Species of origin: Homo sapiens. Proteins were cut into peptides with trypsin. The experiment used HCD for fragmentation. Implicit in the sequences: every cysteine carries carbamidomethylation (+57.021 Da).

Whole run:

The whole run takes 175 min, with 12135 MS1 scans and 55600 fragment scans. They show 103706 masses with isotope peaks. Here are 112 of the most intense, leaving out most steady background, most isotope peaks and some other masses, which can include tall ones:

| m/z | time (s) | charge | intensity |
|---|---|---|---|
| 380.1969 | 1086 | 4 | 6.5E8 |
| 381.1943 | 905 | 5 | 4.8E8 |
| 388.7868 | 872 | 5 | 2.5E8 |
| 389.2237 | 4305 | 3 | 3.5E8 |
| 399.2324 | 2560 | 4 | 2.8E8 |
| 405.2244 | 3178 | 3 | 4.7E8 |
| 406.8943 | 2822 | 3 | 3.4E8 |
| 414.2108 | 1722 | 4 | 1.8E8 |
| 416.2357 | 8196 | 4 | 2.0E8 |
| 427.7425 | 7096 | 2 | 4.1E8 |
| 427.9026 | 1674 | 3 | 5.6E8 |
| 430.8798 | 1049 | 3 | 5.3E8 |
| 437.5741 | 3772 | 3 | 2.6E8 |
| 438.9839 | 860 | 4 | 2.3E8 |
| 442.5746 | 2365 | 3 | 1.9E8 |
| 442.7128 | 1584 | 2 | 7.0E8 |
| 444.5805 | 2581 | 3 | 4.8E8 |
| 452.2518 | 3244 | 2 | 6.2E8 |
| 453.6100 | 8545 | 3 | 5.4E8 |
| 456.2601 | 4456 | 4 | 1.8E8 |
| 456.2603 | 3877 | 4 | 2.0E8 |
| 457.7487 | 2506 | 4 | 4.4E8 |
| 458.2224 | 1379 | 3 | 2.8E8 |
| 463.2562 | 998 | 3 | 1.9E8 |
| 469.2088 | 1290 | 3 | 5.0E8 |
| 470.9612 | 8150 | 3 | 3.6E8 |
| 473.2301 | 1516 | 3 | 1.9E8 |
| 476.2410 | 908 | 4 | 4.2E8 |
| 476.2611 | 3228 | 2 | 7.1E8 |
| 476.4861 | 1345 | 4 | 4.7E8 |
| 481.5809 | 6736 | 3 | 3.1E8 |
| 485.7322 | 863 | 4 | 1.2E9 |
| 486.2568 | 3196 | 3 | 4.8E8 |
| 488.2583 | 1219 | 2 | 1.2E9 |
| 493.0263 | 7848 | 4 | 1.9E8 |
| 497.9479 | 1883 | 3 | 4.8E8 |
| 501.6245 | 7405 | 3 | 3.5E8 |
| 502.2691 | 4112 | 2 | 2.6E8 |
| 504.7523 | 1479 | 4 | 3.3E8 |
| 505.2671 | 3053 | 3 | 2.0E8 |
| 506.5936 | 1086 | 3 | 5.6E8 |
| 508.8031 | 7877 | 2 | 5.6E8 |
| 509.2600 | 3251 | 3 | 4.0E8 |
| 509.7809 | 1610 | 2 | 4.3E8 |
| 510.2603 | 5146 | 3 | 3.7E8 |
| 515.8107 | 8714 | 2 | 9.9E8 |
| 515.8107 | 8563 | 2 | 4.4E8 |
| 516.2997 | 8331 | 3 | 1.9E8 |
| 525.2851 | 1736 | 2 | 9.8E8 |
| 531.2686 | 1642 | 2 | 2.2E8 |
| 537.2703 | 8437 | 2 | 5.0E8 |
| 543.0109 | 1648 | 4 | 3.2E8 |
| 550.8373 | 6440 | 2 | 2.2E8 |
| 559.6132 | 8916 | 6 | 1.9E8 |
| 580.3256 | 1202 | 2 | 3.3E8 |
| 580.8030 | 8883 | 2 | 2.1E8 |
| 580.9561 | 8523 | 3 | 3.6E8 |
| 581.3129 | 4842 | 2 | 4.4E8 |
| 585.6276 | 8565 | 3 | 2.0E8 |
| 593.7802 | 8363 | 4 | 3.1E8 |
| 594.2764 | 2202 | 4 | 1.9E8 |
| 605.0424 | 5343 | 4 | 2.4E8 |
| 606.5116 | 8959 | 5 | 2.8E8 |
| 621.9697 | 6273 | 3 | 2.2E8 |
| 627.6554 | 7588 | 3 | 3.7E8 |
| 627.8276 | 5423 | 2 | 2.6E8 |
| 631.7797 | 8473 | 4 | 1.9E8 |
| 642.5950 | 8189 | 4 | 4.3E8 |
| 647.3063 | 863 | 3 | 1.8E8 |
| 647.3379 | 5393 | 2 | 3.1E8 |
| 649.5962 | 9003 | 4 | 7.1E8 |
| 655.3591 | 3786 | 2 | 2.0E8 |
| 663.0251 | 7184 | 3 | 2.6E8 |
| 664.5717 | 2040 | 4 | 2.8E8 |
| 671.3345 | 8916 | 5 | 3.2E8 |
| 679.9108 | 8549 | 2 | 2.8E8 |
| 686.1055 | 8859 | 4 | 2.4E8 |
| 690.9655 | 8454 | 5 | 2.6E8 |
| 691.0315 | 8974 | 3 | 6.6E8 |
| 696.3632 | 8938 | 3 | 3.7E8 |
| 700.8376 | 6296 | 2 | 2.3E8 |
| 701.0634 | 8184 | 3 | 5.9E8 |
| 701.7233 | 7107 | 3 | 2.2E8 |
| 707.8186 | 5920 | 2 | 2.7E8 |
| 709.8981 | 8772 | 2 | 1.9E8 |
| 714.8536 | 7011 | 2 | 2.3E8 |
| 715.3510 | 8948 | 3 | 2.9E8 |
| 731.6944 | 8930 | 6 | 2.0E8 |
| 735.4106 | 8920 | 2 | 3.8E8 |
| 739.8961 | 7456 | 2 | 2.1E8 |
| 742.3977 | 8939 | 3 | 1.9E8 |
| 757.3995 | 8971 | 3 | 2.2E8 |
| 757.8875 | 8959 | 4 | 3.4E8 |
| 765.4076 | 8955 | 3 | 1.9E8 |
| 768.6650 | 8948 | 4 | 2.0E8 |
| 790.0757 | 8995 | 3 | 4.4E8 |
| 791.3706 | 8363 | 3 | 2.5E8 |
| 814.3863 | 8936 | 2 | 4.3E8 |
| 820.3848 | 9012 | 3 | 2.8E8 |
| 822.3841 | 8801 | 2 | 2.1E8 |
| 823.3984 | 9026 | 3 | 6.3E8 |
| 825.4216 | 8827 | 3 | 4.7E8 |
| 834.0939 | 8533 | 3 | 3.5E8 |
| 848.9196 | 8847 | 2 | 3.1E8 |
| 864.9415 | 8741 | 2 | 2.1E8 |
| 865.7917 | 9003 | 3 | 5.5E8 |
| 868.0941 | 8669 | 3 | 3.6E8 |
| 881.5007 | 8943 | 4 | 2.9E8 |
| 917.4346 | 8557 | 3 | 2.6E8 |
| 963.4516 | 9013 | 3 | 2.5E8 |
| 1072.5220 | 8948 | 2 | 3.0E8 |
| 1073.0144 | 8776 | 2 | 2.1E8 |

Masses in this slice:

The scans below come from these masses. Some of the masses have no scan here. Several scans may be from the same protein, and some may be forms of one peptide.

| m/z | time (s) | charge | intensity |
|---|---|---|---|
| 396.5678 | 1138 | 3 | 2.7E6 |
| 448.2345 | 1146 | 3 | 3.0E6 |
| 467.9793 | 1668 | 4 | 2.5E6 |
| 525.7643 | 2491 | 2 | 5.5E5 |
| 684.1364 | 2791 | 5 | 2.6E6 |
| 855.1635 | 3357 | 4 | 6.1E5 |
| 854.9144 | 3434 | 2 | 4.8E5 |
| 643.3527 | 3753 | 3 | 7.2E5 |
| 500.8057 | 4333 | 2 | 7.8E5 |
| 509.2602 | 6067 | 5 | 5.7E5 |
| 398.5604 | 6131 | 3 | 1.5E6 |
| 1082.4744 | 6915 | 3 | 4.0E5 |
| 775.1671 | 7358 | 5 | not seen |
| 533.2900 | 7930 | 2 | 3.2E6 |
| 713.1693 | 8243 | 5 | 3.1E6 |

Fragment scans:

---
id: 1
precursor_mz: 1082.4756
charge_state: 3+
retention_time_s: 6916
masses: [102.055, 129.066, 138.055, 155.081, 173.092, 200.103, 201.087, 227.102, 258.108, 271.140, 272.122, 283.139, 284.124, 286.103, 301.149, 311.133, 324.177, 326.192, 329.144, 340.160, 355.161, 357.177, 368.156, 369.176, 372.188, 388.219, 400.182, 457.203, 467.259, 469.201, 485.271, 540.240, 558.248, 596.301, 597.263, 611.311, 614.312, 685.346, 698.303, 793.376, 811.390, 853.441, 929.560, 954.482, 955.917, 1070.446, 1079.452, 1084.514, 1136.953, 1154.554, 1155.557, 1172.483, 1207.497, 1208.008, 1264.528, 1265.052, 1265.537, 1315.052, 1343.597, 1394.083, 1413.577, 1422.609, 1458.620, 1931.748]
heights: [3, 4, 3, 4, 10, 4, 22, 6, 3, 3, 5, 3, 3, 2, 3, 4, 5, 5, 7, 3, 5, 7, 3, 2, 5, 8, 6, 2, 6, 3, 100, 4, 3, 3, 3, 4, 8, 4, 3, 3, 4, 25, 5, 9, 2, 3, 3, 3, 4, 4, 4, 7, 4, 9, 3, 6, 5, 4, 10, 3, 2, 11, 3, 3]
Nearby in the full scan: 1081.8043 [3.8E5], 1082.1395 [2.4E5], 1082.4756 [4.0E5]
Marked peaks:
388.22 y4
485.27 y5
614.31 y6
685.35 y7
853.44 y9
954.48 y10
1154.55 y12
955.92 y18 2+
1207.50 y23 2+
201.09 b2
272.12 b3
329.14 b4
400.18 b5
457.20 b6
558.25 b7
1315.05 b27 2+
467.26 y5-H2O
596.30 y6-H2O
1070.45 y20-NH3 2+
1413.58 y28-NH3 2+
311.13 b4-H2O
540.24 b7-H2O
597.26 b8-H2O
698.30 b9-H2O
811.39 b10-H2O
173.09 a2
301.15 a4
372.19 a5
129.07 int(AG)
200.10 int(AGA)
227.10 int(EP)
258.11 int(EAG)
369.18 int(PAAE)
102.06 immonium E
1155.56 y12 M+1
1208.01 y23 2+ M+1
Peptide call: AEAGAGTGTLAADMDLHCDCAAETPAAEPPSGK as its M+3 isotope [90%]
Source protein: APC membrane recruitment protein 2 (AMER2, Q8N7J2)

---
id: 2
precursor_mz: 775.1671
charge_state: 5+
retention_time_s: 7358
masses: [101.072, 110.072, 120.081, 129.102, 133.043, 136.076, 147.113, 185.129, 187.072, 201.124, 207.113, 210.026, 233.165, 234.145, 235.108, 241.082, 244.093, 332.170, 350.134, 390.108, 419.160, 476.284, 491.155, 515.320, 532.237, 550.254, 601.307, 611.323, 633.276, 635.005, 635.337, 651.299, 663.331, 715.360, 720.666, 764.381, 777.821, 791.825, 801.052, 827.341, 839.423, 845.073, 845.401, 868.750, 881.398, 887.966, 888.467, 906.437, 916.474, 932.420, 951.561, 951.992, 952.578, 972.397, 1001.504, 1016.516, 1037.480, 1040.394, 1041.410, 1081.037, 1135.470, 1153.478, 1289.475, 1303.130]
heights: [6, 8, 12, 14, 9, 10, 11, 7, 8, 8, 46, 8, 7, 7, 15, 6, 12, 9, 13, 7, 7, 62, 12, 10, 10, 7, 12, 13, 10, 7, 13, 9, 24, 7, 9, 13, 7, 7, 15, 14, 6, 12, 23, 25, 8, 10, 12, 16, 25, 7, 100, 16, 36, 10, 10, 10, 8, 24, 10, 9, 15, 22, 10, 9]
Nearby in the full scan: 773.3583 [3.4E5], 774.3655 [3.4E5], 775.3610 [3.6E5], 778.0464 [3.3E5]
Marked peaks:
147.11 y1
234.15 y2
515.32 y5
951.56 y10
476.28 y10 2+
887.97 y17 2+
916.47 y18 2+
611.32 y18 3+
951.99 y19 2+
635.01 y19 3+
1016.52 y20 2+
1081.04 y21 2+
845.07 y24 3+
868.75 y25 3+
906.44 y26 3+
1001.50 y29 3+
235.11 b2
350.13 b3
550.25 b5
651.30 b6
1040.39 b10
1153.48 b11
129.10 y1-H2O
201.12 y4-NH3 2+
419.16 b4-H2O
532.24 b5-H2O
633.28 b6-H2O
1135.47 b11-H2O
207.11 a2
185.13 int(IA)
187.07 int(AD)
244.09 int(DQ)
390.11 int(GCGD)
101.07 immonium Q
110.07 immonium H
120.08 immonium F
133.04 immonium C(cam)
635.34 y19 3+ M+1
845.40 y24 3+ M+1
888.47 y17 2+ M+1
Peptide call: SFDSLTGCGDIIADQEEEAGPSCDKHVPGPGKPALSK as its M+2 isotope [98%]
Source protein: APC membrane recruitment protein 2 (AMER2, Q8N7J2)

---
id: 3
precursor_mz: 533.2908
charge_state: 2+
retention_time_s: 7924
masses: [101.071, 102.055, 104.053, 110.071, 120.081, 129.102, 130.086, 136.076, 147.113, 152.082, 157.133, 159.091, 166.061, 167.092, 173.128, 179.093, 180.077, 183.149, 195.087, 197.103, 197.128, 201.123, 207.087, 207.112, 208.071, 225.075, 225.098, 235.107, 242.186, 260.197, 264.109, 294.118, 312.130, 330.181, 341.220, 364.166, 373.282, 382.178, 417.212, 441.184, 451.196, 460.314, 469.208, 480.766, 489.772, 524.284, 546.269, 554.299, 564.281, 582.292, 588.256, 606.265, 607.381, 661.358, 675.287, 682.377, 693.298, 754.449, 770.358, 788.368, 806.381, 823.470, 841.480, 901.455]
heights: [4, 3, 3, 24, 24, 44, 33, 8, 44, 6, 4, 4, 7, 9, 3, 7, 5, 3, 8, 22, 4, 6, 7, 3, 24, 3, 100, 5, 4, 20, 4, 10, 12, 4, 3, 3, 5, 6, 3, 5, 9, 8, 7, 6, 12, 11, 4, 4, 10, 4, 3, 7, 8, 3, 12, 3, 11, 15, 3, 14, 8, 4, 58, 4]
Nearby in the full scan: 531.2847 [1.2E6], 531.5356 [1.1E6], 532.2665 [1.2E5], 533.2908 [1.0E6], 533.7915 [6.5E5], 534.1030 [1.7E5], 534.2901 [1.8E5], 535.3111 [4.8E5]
Marked peaks:
147.11 y1
260.20 y2
373.28 y3
460.31 y4
607.38 y5
754.45 y6
841.48 y7
489.77 y8 2+
225.10 b2
312.13 b3
606.27 b5
693.30 b6
806.38 b7
129.10 y1-H2O
130.09 y1-NH3
242.19 y2-H2O
823.47 y7-H2O
480.77 y8-H2O 2+
207.09 b2-H2O
294.12 b3-H2O
441.18 b4-H2O
588.26 b5-H2O
675.29 b6-H2O
788.37 b7-H2O
901.46 b8-H2O
197.10 a2
524.28 precursor-H2O 2+
173.13 int(SL-CO)
201.12 int(SL)
207.11 int(SF-CO)
235.11 int(SF)
364.17 int(SFF-H2O)
382.18 int(SFF)
469.21 int(SFFS)
110.07 immonium H
120.08 immonium F
Peptide call: SHSFFSLLK [99%]
Source protein: APC membrane recruitment protein 2 (AMER2, Q8N7J2)

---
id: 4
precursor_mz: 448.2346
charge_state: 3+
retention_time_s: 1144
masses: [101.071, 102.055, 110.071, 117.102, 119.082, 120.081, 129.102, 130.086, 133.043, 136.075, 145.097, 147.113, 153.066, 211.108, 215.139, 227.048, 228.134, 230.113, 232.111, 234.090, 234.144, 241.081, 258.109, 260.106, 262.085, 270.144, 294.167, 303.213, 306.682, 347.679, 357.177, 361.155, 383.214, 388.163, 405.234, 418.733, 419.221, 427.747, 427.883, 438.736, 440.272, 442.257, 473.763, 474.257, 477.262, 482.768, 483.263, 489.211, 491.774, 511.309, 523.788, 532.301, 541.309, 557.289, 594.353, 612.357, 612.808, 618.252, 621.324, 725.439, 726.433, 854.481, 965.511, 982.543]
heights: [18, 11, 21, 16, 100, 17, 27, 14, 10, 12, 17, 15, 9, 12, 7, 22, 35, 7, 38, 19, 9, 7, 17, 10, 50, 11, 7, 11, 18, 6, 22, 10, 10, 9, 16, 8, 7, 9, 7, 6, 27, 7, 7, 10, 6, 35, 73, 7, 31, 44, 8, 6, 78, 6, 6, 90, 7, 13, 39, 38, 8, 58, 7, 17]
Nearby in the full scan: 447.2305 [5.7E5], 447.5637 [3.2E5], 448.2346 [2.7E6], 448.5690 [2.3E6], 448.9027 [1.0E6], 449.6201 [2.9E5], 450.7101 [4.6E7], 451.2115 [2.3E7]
Marked peaks:
147.11 y1
303.21 y2
440.27 y3
511.31 y4
612.36 y5
306.68 y5 2+
725.44 y6
854.48 y7
427.75 y7 2+
982.54 y8
491.77 y8 2+
541.31 y9 2+
621.32 y10 2+
262.09 b2
361.16 b3
489.21 b4
618.25 b5
129.10 y1-H2O
130.09 y1-NH3
965.51 y8-NH3
482.77 y8-H2O 2+
483.26 y8-NH3 2+
532.30 y9-H2O 2+
612.81 y10-NH3 2+
234.09 a2
215.14 int(IT)
228.13 int(VQ)
230.11 int(QE-CO)
232.11 int(CV-CO)
258.11 int(QE)
260.11 int(CV)
294.17 int(HR)
357.18 int(VQE)
388.16 int(CVQ)
101.07 immonium Q
102.06 immonium E
110.07 immonium H
133.04 immonium C(cam)
Peptide call: TCVQEITAHRK [99%]
Source protein: Striatin-4 (STRN4, Q9NRL3) (or a close relative)

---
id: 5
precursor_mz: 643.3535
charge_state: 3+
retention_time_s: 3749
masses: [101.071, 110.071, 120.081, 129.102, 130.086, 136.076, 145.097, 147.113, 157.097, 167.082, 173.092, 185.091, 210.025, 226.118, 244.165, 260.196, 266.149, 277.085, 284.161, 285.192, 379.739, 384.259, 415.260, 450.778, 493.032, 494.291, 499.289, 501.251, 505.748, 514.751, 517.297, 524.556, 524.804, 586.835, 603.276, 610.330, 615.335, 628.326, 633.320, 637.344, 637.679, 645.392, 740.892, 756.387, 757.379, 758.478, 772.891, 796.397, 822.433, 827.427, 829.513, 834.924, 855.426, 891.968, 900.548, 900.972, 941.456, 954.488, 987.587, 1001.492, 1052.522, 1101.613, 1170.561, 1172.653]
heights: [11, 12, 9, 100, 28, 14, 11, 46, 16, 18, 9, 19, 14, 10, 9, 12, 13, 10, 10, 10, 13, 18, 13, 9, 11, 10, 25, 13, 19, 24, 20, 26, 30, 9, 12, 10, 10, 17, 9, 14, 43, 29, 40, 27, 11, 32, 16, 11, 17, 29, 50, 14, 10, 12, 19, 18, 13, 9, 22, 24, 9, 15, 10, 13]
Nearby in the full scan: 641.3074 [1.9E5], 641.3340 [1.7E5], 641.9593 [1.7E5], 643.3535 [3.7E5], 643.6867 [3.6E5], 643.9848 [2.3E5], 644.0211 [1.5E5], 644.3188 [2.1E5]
Marked peaks:
147.11 y1
260.20 y2
517.30 y4
645.39 y5
758.48 y6
379.74 y6 2+
829.51 y7
415.26 y7 2+
900.55 y8
450.78 y8 2+
987.59 y9
494.29 y9 2+
1101.61 y10
1172.65 y11
586.84 y11 2+
772.89 y14 2+
822.43 y15 2+
285.19 b3
384.26 b4
499.29 b5
628.33 b6
756.39 b7
827.43 b8
941.46 b9
514.75 b10 2+
1170.56 b12
834.92 b16 2+
129.10 y1-H2O
130.09 y1-NH3
891.97 y17-NH3 2+
610.33 b6-H2O
505.75 b10-H2O 2+
633.32 b13-H2O 2+
637.34 precursor-H2O 3+
637.68 precursor-NH3 3+
157.10 int(GV)
101.07 immonium Q
Peptide call: KGVVDEQANSAALKEQLK [99%]
Source protein: Protein phosphatase 1 regulatory subunit 21 (PPP1R21, Q6ZMI0)

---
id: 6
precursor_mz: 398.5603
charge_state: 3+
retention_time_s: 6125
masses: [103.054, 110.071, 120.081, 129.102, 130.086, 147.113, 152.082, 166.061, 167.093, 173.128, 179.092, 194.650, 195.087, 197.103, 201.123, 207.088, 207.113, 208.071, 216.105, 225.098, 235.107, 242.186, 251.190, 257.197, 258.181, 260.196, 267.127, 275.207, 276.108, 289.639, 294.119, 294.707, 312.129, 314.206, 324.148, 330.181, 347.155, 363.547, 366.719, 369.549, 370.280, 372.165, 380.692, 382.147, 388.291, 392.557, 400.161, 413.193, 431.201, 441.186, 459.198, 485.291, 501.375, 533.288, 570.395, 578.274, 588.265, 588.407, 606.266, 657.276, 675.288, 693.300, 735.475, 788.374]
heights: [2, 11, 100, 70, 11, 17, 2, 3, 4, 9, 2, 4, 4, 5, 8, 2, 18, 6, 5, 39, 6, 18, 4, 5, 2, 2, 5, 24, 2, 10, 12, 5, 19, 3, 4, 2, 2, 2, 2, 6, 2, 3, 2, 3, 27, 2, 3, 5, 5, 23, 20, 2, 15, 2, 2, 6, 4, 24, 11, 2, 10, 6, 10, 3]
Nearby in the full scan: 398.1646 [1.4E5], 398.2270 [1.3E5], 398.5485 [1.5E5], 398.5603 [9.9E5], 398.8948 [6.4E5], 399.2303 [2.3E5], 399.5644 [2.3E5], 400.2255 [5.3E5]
Against scan 3, the neutral mass is about 128.09 Da heavier. The peaks in common include scan 3's b2, b3, b5, b6 and y1. Shifted by that mass: scan 3's y2 to 388.29 (y3 here), y3 to 501.38 (y4 here), y4 to 588.41 (y5 here), y5 to 735.48 (y6 here).
Marked peaks:
147.11 y1
275.21 y2
388.29 y3
194.65 y3 2+
501.38 y4
251.19 y4 2+
588.41 y5
294.71 y5 2+
735.48 y6
485.29 y8 2+
369.55 y9 3+
225.10 b2
312.13 b3
459.20 b4
606.27 b5
693.30 b6
347.16 b6 2+
129.10 y1-H2O
130.09 y1-NH3
257.20 y2-H2O
258.18 y2-NH3
370.28 y3-H2O
570.40 y5-H2O
207.09 b2-H2O
294.12 b3-H2O
441.19 b4-H2O
675.29 b6-H2O
788.37 b7-H2O
197.10 a2
431.20 a4
578.27 a5
392.56 precursor-H2O 3+
173.13 int(SL-CO)
201.12 int(SL)
207.11 int(SF-CO)
235.11 int(SF)
242.19 int(LK)
314.21 int(SLL)
372.17 int(HSF)
110.07 immonium H
120.08 immonium F
Peptide call: SHSFFSLLKK [99%]
Source protein: APC membrane recruitment protein 2 (AMER2, Q8N7J2)

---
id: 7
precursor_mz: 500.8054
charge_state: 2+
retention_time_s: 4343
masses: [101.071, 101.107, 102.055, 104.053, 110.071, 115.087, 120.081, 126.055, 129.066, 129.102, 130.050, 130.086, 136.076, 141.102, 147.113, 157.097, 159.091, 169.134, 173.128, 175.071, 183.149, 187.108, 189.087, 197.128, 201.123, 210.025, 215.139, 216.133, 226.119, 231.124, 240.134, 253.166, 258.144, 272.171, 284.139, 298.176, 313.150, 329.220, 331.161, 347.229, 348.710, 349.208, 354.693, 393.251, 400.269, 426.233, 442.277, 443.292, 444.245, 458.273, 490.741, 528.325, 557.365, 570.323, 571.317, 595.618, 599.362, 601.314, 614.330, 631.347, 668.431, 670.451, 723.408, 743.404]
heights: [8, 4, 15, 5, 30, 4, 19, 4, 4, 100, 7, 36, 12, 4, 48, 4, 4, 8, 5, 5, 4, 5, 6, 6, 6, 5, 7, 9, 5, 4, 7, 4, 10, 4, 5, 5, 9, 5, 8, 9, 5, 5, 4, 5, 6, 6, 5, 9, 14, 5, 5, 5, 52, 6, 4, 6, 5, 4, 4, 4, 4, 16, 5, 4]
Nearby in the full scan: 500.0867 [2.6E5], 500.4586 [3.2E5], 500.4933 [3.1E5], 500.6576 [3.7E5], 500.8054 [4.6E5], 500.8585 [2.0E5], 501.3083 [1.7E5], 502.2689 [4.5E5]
Marked peaks:
147.11 y1
347.23 y3
557.37 y5
670.45 y6
443.29 y8 2+
331.16 b3
444.25 b4
129.10 y1-H2O
130.09 y1-NH3
329.22 y3-H2O
313.15 b3-H2O
426.23 b4-H2O
723.41 b7-H2O
175.07 a2
298.18 int(PIS)
101.11 immonium K
Peptide call: DSKIPISIK [99%]
Source protein: APC membrane recruitment protein 2 (AMER2, Q8N7J2)

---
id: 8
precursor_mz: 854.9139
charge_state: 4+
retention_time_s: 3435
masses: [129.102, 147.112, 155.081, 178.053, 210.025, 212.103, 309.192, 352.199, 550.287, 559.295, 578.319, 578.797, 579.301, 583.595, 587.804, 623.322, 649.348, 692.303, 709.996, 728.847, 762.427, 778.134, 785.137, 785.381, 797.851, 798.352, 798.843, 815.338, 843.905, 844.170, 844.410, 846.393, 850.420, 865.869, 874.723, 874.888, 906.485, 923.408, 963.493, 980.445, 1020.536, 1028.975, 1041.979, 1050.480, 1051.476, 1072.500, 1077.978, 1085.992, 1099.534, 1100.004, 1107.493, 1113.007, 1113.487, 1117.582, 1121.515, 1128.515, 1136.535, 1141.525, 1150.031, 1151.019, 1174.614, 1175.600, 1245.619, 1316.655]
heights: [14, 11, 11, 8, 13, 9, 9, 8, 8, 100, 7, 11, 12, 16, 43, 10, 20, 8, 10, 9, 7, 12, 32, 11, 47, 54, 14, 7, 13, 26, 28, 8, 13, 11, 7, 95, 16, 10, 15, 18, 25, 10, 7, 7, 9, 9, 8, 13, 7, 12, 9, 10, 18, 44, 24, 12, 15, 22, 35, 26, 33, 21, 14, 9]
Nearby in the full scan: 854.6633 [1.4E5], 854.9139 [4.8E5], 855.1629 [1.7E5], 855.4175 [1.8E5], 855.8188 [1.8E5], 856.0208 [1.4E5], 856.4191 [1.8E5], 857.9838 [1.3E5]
Marked peaks:
147.11 y1
578.32 y6
649.35 y7
762.43 y8
906.49 y10
963.49 y11
1020.54 y12
1117.58 y13
559.30 y13 2+
1174.61 y14
587.80 y14 2+
1245.62 y15
623.32 y15 2+
1316.66 y16
692.30 b16 2+
1050.48 b23 2+
1085.99 b24 2+
1121.52 b25 2+
1150.03 b26 2+
129.10 y1-H2O
550.29 y13-H2O 2+
578.80 y14-H2O 2+
579.30 y14-NH3 2+
1041.98 b23-NH3 2+
1113.01 b25-NH3 2+
1141.53 b26-NH3 2+
850.42 precursor-NH3 4+
155.08 int(PG)
212.10 int(GPG)
Peptide call: EEPRGGGDSGGGGGGRPN(+0.98)PGPPRAAGPGGGSLASSSVAK as its M+1 isotope [85%]; or EEPRGGGDSGGGGGGRPNPGPPRAAGPGGGSLASSSVAK as its M+2 isotope [5%]
The 1 Da shift has two readings: isotope or deamidation.
Source protein: APC membrane recruitment protein 2 (AMER2, Q8N7J2)

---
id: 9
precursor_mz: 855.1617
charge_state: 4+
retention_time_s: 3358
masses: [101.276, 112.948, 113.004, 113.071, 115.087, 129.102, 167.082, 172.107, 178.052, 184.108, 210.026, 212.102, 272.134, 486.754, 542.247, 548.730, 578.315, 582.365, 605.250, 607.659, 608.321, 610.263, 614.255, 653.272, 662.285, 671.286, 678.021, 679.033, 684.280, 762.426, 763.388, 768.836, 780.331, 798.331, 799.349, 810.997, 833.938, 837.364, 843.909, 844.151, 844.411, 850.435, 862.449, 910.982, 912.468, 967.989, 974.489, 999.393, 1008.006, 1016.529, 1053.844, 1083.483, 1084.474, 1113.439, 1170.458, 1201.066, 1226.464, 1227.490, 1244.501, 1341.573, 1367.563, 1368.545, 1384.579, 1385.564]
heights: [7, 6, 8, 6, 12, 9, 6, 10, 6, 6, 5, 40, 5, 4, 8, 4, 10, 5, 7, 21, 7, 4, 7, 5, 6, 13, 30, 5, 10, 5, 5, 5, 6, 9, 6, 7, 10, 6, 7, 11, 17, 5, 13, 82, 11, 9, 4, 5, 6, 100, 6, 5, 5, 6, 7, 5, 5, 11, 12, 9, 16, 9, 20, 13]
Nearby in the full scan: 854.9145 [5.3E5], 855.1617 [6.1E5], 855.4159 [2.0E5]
Marked peaks:
578.32 y6
762.43 y8
833.94 y19 2+
862.45 y20 2+
910.98 y21 2+
607.66 y21 3+
844.41 y30 3+
798.33 b8
999.39 b11
1113.44 b13
1170.46 b14
1227.49 b15
614.26 b15 2+
129.10 y1-H2O
1008.01 y23-H2O 2+
780.33 b8-H2O
605.25 b15-H2O 2+
212.10 int(GPG)
Peptide call: EEPRGGGDSGGGGGGRPN(+0.98)PGPPRAAGPGGGSLASSSVAK as its M+2 isotope [45%]; or EEPRGGGDSGGGGGGRPNPGPPRAAGPGGGSLASSSVAK as its M+3 isotope [45%]
The 1 Da shift has two readings: isotope or deamidation.
Source protein: APC membrane recruitment protein 2 (AMER2, Q8N7J2)

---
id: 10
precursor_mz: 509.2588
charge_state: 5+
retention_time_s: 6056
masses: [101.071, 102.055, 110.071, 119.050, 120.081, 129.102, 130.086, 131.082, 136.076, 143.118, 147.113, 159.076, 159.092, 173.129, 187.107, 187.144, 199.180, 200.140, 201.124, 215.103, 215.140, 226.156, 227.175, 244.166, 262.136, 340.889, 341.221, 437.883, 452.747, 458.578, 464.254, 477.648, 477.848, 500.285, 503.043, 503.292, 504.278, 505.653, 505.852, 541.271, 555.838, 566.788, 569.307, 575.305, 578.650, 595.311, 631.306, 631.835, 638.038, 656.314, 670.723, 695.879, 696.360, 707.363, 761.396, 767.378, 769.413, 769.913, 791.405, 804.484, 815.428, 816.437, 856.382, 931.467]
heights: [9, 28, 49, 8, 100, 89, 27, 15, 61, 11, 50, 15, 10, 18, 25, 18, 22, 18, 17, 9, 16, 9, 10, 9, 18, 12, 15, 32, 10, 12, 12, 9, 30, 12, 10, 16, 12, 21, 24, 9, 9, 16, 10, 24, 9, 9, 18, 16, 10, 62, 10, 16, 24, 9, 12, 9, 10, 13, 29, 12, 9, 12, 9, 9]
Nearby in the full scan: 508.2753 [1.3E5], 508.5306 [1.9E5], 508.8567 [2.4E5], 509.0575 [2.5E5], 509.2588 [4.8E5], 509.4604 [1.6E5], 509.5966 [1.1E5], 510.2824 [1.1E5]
Marked peaks:
147.11 y1
541.27 y4
856.38 y7
575.31 b9 2+
695.88 b11 2+
464.25 b11 3+
769.41 b12 2+
129.10 y1-H2O
130.09 y1-NH3
262.14 y4-H2O 2+
566.79 b9-NH3 2+
101.07 immonium Q
102.06 immonium E
110.07 immonium H
120.08 immonium F
769.91 b12 2+ M+1
Peptide call: KIEENERLHIQFFEADEQHK as its M+2 isotope [85%]
Source protein: Protein phosphatase 1 regulatory subunit 21 (PPP1R21, Q6ZMI0)

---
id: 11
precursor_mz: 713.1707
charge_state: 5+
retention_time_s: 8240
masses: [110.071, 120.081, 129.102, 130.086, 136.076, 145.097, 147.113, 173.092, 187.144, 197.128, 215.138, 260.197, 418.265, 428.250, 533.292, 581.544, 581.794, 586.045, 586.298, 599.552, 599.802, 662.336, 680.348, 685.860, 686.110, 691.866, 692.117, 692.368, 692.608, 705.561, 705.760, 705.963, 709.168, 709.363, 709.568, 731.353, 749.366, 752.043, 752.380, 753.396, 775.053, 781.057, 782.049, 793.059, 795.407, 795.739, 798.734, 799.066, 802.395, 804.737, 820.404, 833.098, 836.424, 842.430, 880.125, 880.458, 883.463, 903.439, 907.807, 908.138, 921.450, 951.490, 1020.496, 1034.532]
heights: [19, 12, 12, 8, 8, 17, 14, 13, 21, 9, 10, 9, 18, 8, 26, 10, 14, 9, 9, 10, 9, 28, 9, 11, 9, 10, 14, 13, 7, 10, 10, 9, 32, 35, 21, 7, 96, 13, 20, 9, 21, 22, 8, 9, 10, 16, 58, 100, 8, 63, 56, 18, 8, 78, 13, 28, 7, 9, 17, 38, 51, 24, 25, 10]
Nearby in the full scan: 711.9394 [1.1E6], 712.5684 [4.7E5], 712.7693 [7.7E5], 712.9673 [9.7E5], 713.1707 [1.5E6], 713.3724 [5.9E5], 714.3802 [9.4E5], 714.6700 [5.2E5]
Marked peaks:
147.11 y1
260.20 y2
418.27 y4
533.29 y5
662.34 y6
749.37 y7
820.40 y8
921.45 y9
1034.53 y10
1020.50 b8
951.49 b16 2+
680.35 b17 3+
709.36 b18 3+
752.04 b19 3+
781.06 b20 3+
804.74 b21 3+
842.43 b22 3+
880.13 b23 3+
129.10 y1-H2O
130.09 y1-NH3
731.35 y7-H2O
802.40 y8-H2O
903.44 y9-H2O
752.38 y15-NH3 2+
709.17 precursor-NH3 5+
145.10 int(TA-CO)
173.09 int(TA)
187.14 int(TL-CO)
197.13 int(TL-H2O)
215.14 int(TL)
110.07 immonium H
120.08 immonium F
136.08 immonium Y
880.46 b23 3+ M+1
Peptide call: FTLRSHYDGIRSLAFHHSQSALLTASEDGTLK as its M+3 isotope [98%]
Source protein: Striatin-4 (STRN4, Q9NRL3)

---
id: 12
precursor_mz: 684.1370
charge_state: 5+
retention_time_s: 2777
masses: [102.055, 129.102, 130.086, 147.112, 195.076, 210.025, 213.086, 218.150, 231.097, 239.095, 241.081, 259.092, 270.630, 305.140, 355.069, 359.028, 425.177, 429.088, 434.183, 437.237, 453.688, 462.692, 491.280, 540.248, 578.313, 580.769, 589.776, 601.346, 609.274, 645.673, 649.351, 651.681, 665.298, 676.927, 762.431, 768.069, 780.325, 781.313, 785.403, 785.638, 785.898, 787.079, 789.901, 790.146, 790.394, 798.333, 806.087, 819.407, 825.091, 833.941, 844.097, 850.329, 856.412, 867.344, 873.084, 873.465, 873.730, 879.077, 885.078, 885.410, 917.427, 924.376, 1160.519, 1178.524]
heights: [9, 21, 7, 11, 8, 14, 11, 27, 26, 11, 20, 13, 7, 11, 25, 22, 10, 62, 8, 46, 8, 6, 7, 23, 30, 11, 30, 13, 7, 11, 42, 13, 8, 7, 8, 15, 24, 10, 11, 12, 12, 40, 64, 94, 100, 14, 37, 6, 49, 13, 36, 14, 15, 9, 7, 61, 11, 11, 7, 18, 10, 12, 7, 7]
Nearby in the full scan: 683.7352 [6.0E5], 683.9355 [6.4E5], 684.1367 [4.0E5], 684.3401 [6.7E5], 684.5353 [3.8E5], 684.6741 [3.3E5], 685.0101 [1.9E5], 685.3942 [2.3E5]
Marked peaks:
147.11 y1
218.15 y2
491.28 y5
578.31 y6
649.35 y7
762.43 y8
833.94 y19 2+
645.67 y22 3+
768.07 y26 3+
787.08 y27 3+
806.09 y28 3+
825.09 y29 3+
844.10 y30 3+
259.09 b2
798.33 b8
885.08 b31 3+
129.10 y1-H2O
130.09 y1-NH3
241.08 b2-H2O
665.30 b7-H2O
780.33 b8-H2O
781.31 b8-NH3
434.18 b9-H2O 2+
924.38 b10-H2O
462.69 b10-H2O 2+
102.06 a1
231.10 a2
540.25 int(PRGGGD)
885.41 b31 3+ M+1
Peptide call: EEPRGGGDSGGGGGGRPNPGPPRAAGPGGGSLASSSVAK as its M+2 isotope [90%]
Source protein: APC membrane recruitment protein 2 (AMER2, Q8N7J2)

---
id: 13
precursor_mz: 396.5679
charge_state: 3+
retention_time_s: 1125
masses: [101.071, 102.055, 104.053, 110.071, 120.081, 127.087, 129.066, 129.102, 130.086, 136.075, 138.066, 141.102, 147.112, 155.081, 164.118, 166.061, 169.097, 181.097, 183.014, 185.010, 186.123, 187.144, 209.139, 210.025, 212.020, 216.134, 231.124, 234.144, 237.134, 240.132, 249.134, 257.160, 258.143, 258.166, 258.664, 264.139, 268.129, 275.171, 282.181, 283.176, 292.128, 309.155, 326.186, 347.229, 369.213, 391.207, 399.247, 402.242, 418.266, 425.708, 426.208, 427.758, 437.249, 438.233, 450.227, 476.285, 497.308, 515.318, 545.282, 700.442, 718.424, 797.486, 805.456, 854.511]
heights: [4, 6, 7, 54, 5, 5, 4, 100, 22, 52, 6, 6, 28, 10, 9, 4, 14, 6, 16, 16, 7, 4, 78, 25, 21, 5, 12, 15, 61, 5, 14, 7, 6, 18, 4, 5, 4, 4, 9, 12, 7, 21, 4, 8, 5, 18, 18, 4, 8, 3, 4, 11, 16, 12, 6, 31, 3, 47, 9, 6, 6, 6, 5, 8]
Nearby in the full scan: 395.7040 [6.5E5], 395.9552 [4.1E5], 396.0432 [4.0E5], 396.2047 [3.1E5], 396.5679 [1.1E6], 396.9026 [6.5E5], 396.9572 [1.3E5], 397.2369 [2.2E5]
Marked peaks:
147.11 y1
234.14 y2
347.23 y3
418.27 y4
515.32 y5
258.17 y5 2+
797.49 y8
399.25 y8 2+
854.51 y9
427.76 y9 2+
476.29 y10 2+
237.13 b2
391.21 b4
545.28 b6
129.10 y1-H2O
130.09 y1-NH3
216.13 y2-H2O
497.31 y5-H2O
264.14 b6-H2O 2+
209.14 a2
127.09 int(PG-CO)
141.10 int(PA-CO)
155.08 int(PG)
169.10 int(PA)
186.12 int(GK)
282.18 int(PAL)
283.18 int(PGK)
309.16 int(PGPG)
369.21 int(PALS)
437.25 int(PGPGK)
110.07 immonium H
Peptide call: HVPGPGKPALSK [99%]
Source protein: APC membrane recruitment protein 2 (AMER2, Q8N7J2)

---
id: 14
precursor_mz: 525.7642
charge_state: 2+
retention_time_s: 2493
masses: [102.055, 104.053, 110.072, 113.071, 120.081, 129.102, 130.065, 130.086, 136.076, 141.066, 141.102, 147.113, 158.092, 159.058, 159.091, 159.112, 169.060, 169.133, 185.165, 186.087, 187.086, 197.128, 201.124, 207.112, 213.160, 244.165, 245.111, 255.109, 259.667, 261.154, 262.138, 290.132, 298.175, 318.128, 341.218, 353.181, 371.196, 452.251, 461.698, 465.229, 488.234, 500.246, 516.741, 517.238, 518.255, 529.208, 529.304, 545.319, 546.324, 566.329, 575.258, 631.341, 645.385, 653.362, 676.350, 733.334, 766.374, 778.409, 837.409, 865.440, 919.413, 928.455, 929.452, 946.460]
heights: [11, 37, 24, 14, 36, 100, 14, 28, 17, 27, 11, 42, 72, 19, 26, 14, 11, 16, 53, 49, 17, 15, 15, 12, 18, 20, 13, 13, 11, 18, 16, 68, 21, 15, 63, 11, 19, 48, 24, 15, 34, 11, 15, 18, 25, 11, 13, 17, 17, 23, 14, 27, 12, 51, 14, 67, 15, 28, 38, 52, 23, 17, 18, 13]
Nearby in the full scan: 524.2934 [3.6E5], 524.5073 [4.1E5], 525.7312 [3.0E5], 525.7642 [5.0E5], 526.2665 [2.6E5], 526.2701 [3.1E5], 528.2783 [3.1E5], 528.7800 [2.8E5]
Marked peaks:
147.11 y1
261.15 y2
518.26 y4
631.34 y5
778.41 y6
865.44 y7
186.09 b2
129.10 y1-H2O
130.09 y1-NH3
500.25 y4-H2O
169.06 b2-NH3
255.11 b3-H2O
158.09 a2
102.06 immonium E
120.08 immonium F
Peptide call: NASFLEQNK [99%]
Source protein: Isoform 3 of Microtubule-associated protein 4 (MAP4, P27816-3)
Likely also present: VLAGQEYAAK/2 at m/z 525.29, with b2 213.16, b4 341.22, y4 452.25, y7 766.37, y8 837.41

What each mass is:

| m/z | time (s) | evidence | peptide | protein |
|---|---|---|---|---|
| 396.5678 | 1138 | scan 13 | HVPGPGKPALSK | AMER2 |
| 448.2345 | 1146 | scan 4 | TCVQEITAHRK | STRN4 (or a close relative) |
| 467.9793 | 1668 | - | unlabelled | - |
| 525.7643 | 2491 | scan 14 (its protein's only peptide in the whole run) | NASFLEQNK | MAP4 (rests on one peptide) |
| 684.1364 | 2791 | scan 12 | EEPRGGGDSGGGGGGRPNPGPPRAAGPGGGSLASSSVAK as its M+2 isotope | AMER2 |
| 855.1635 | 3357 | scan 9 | EEPRGGGDSGGGGGGRPN(+0.98)PGPPRAAGPGGGSLASSSVAK as its M+2 isotope (uncertain) | AMER2 |
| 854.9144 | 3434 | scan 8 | EEPRGGGDSGGGGGGRPN(+0.98)PGPPRAAGPGGGSLASSSVAK as its M+1 isotope | AMER2 |
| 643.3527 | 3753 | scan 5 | KGVVDEQANSAALKEQLK | PPP1R21 |
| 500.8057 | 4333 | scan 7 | DSKIPISIK | AMER2 |
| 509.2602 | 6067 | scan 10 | KIEENERLHIQFFEADEQHK as its M+2 isotope | PPP1R21 |
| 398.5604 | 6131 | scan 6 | SHSFFSLLKK | AMER2 |
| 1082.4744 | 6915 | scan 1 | AEAGAGTGTLAADMDLHCDCAAETPAAEPPSGK as its M+3 isotope | AMER2 |
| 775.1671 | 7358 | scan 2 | SFDSLTGCGDIIADQEEEAGPSCDKHVPGPGKPALSK as its M+2 isotope | AMER2 |
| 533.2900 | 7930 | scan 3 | SHSFFSLLK | AMER2 |
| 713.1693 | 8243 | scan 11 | FTLRSHYDGIRSLAFHHSQSALLTASEDGTLK as its M+3 isotope | STRN4 |

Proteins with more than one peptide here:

- Scans 1, 2, 3, 6, 7, 8, 9, 12 and 13: 7 peptides of APC membrane recruitment protein 2 (AMER2, Q8N7J2). These scans cover residues 30-62, 121-169, 374-410 and 605-613 of its 671 residues.
- Scans 4 and 11: 2 peptides of Striatin-4 (STRN4, Q9NRL3). These scans cover residues 432-463 and 712-722 of its 753 residues. 1 of the peptides could also come from a close relative.
- Scans 5 and 10: 2 peptides of Protein phosphatase 1 regulatory subunit 21 (PPP1R21, Q6ZMI0). These scans cover residues 29-46 and 115-134 of its 780 residues.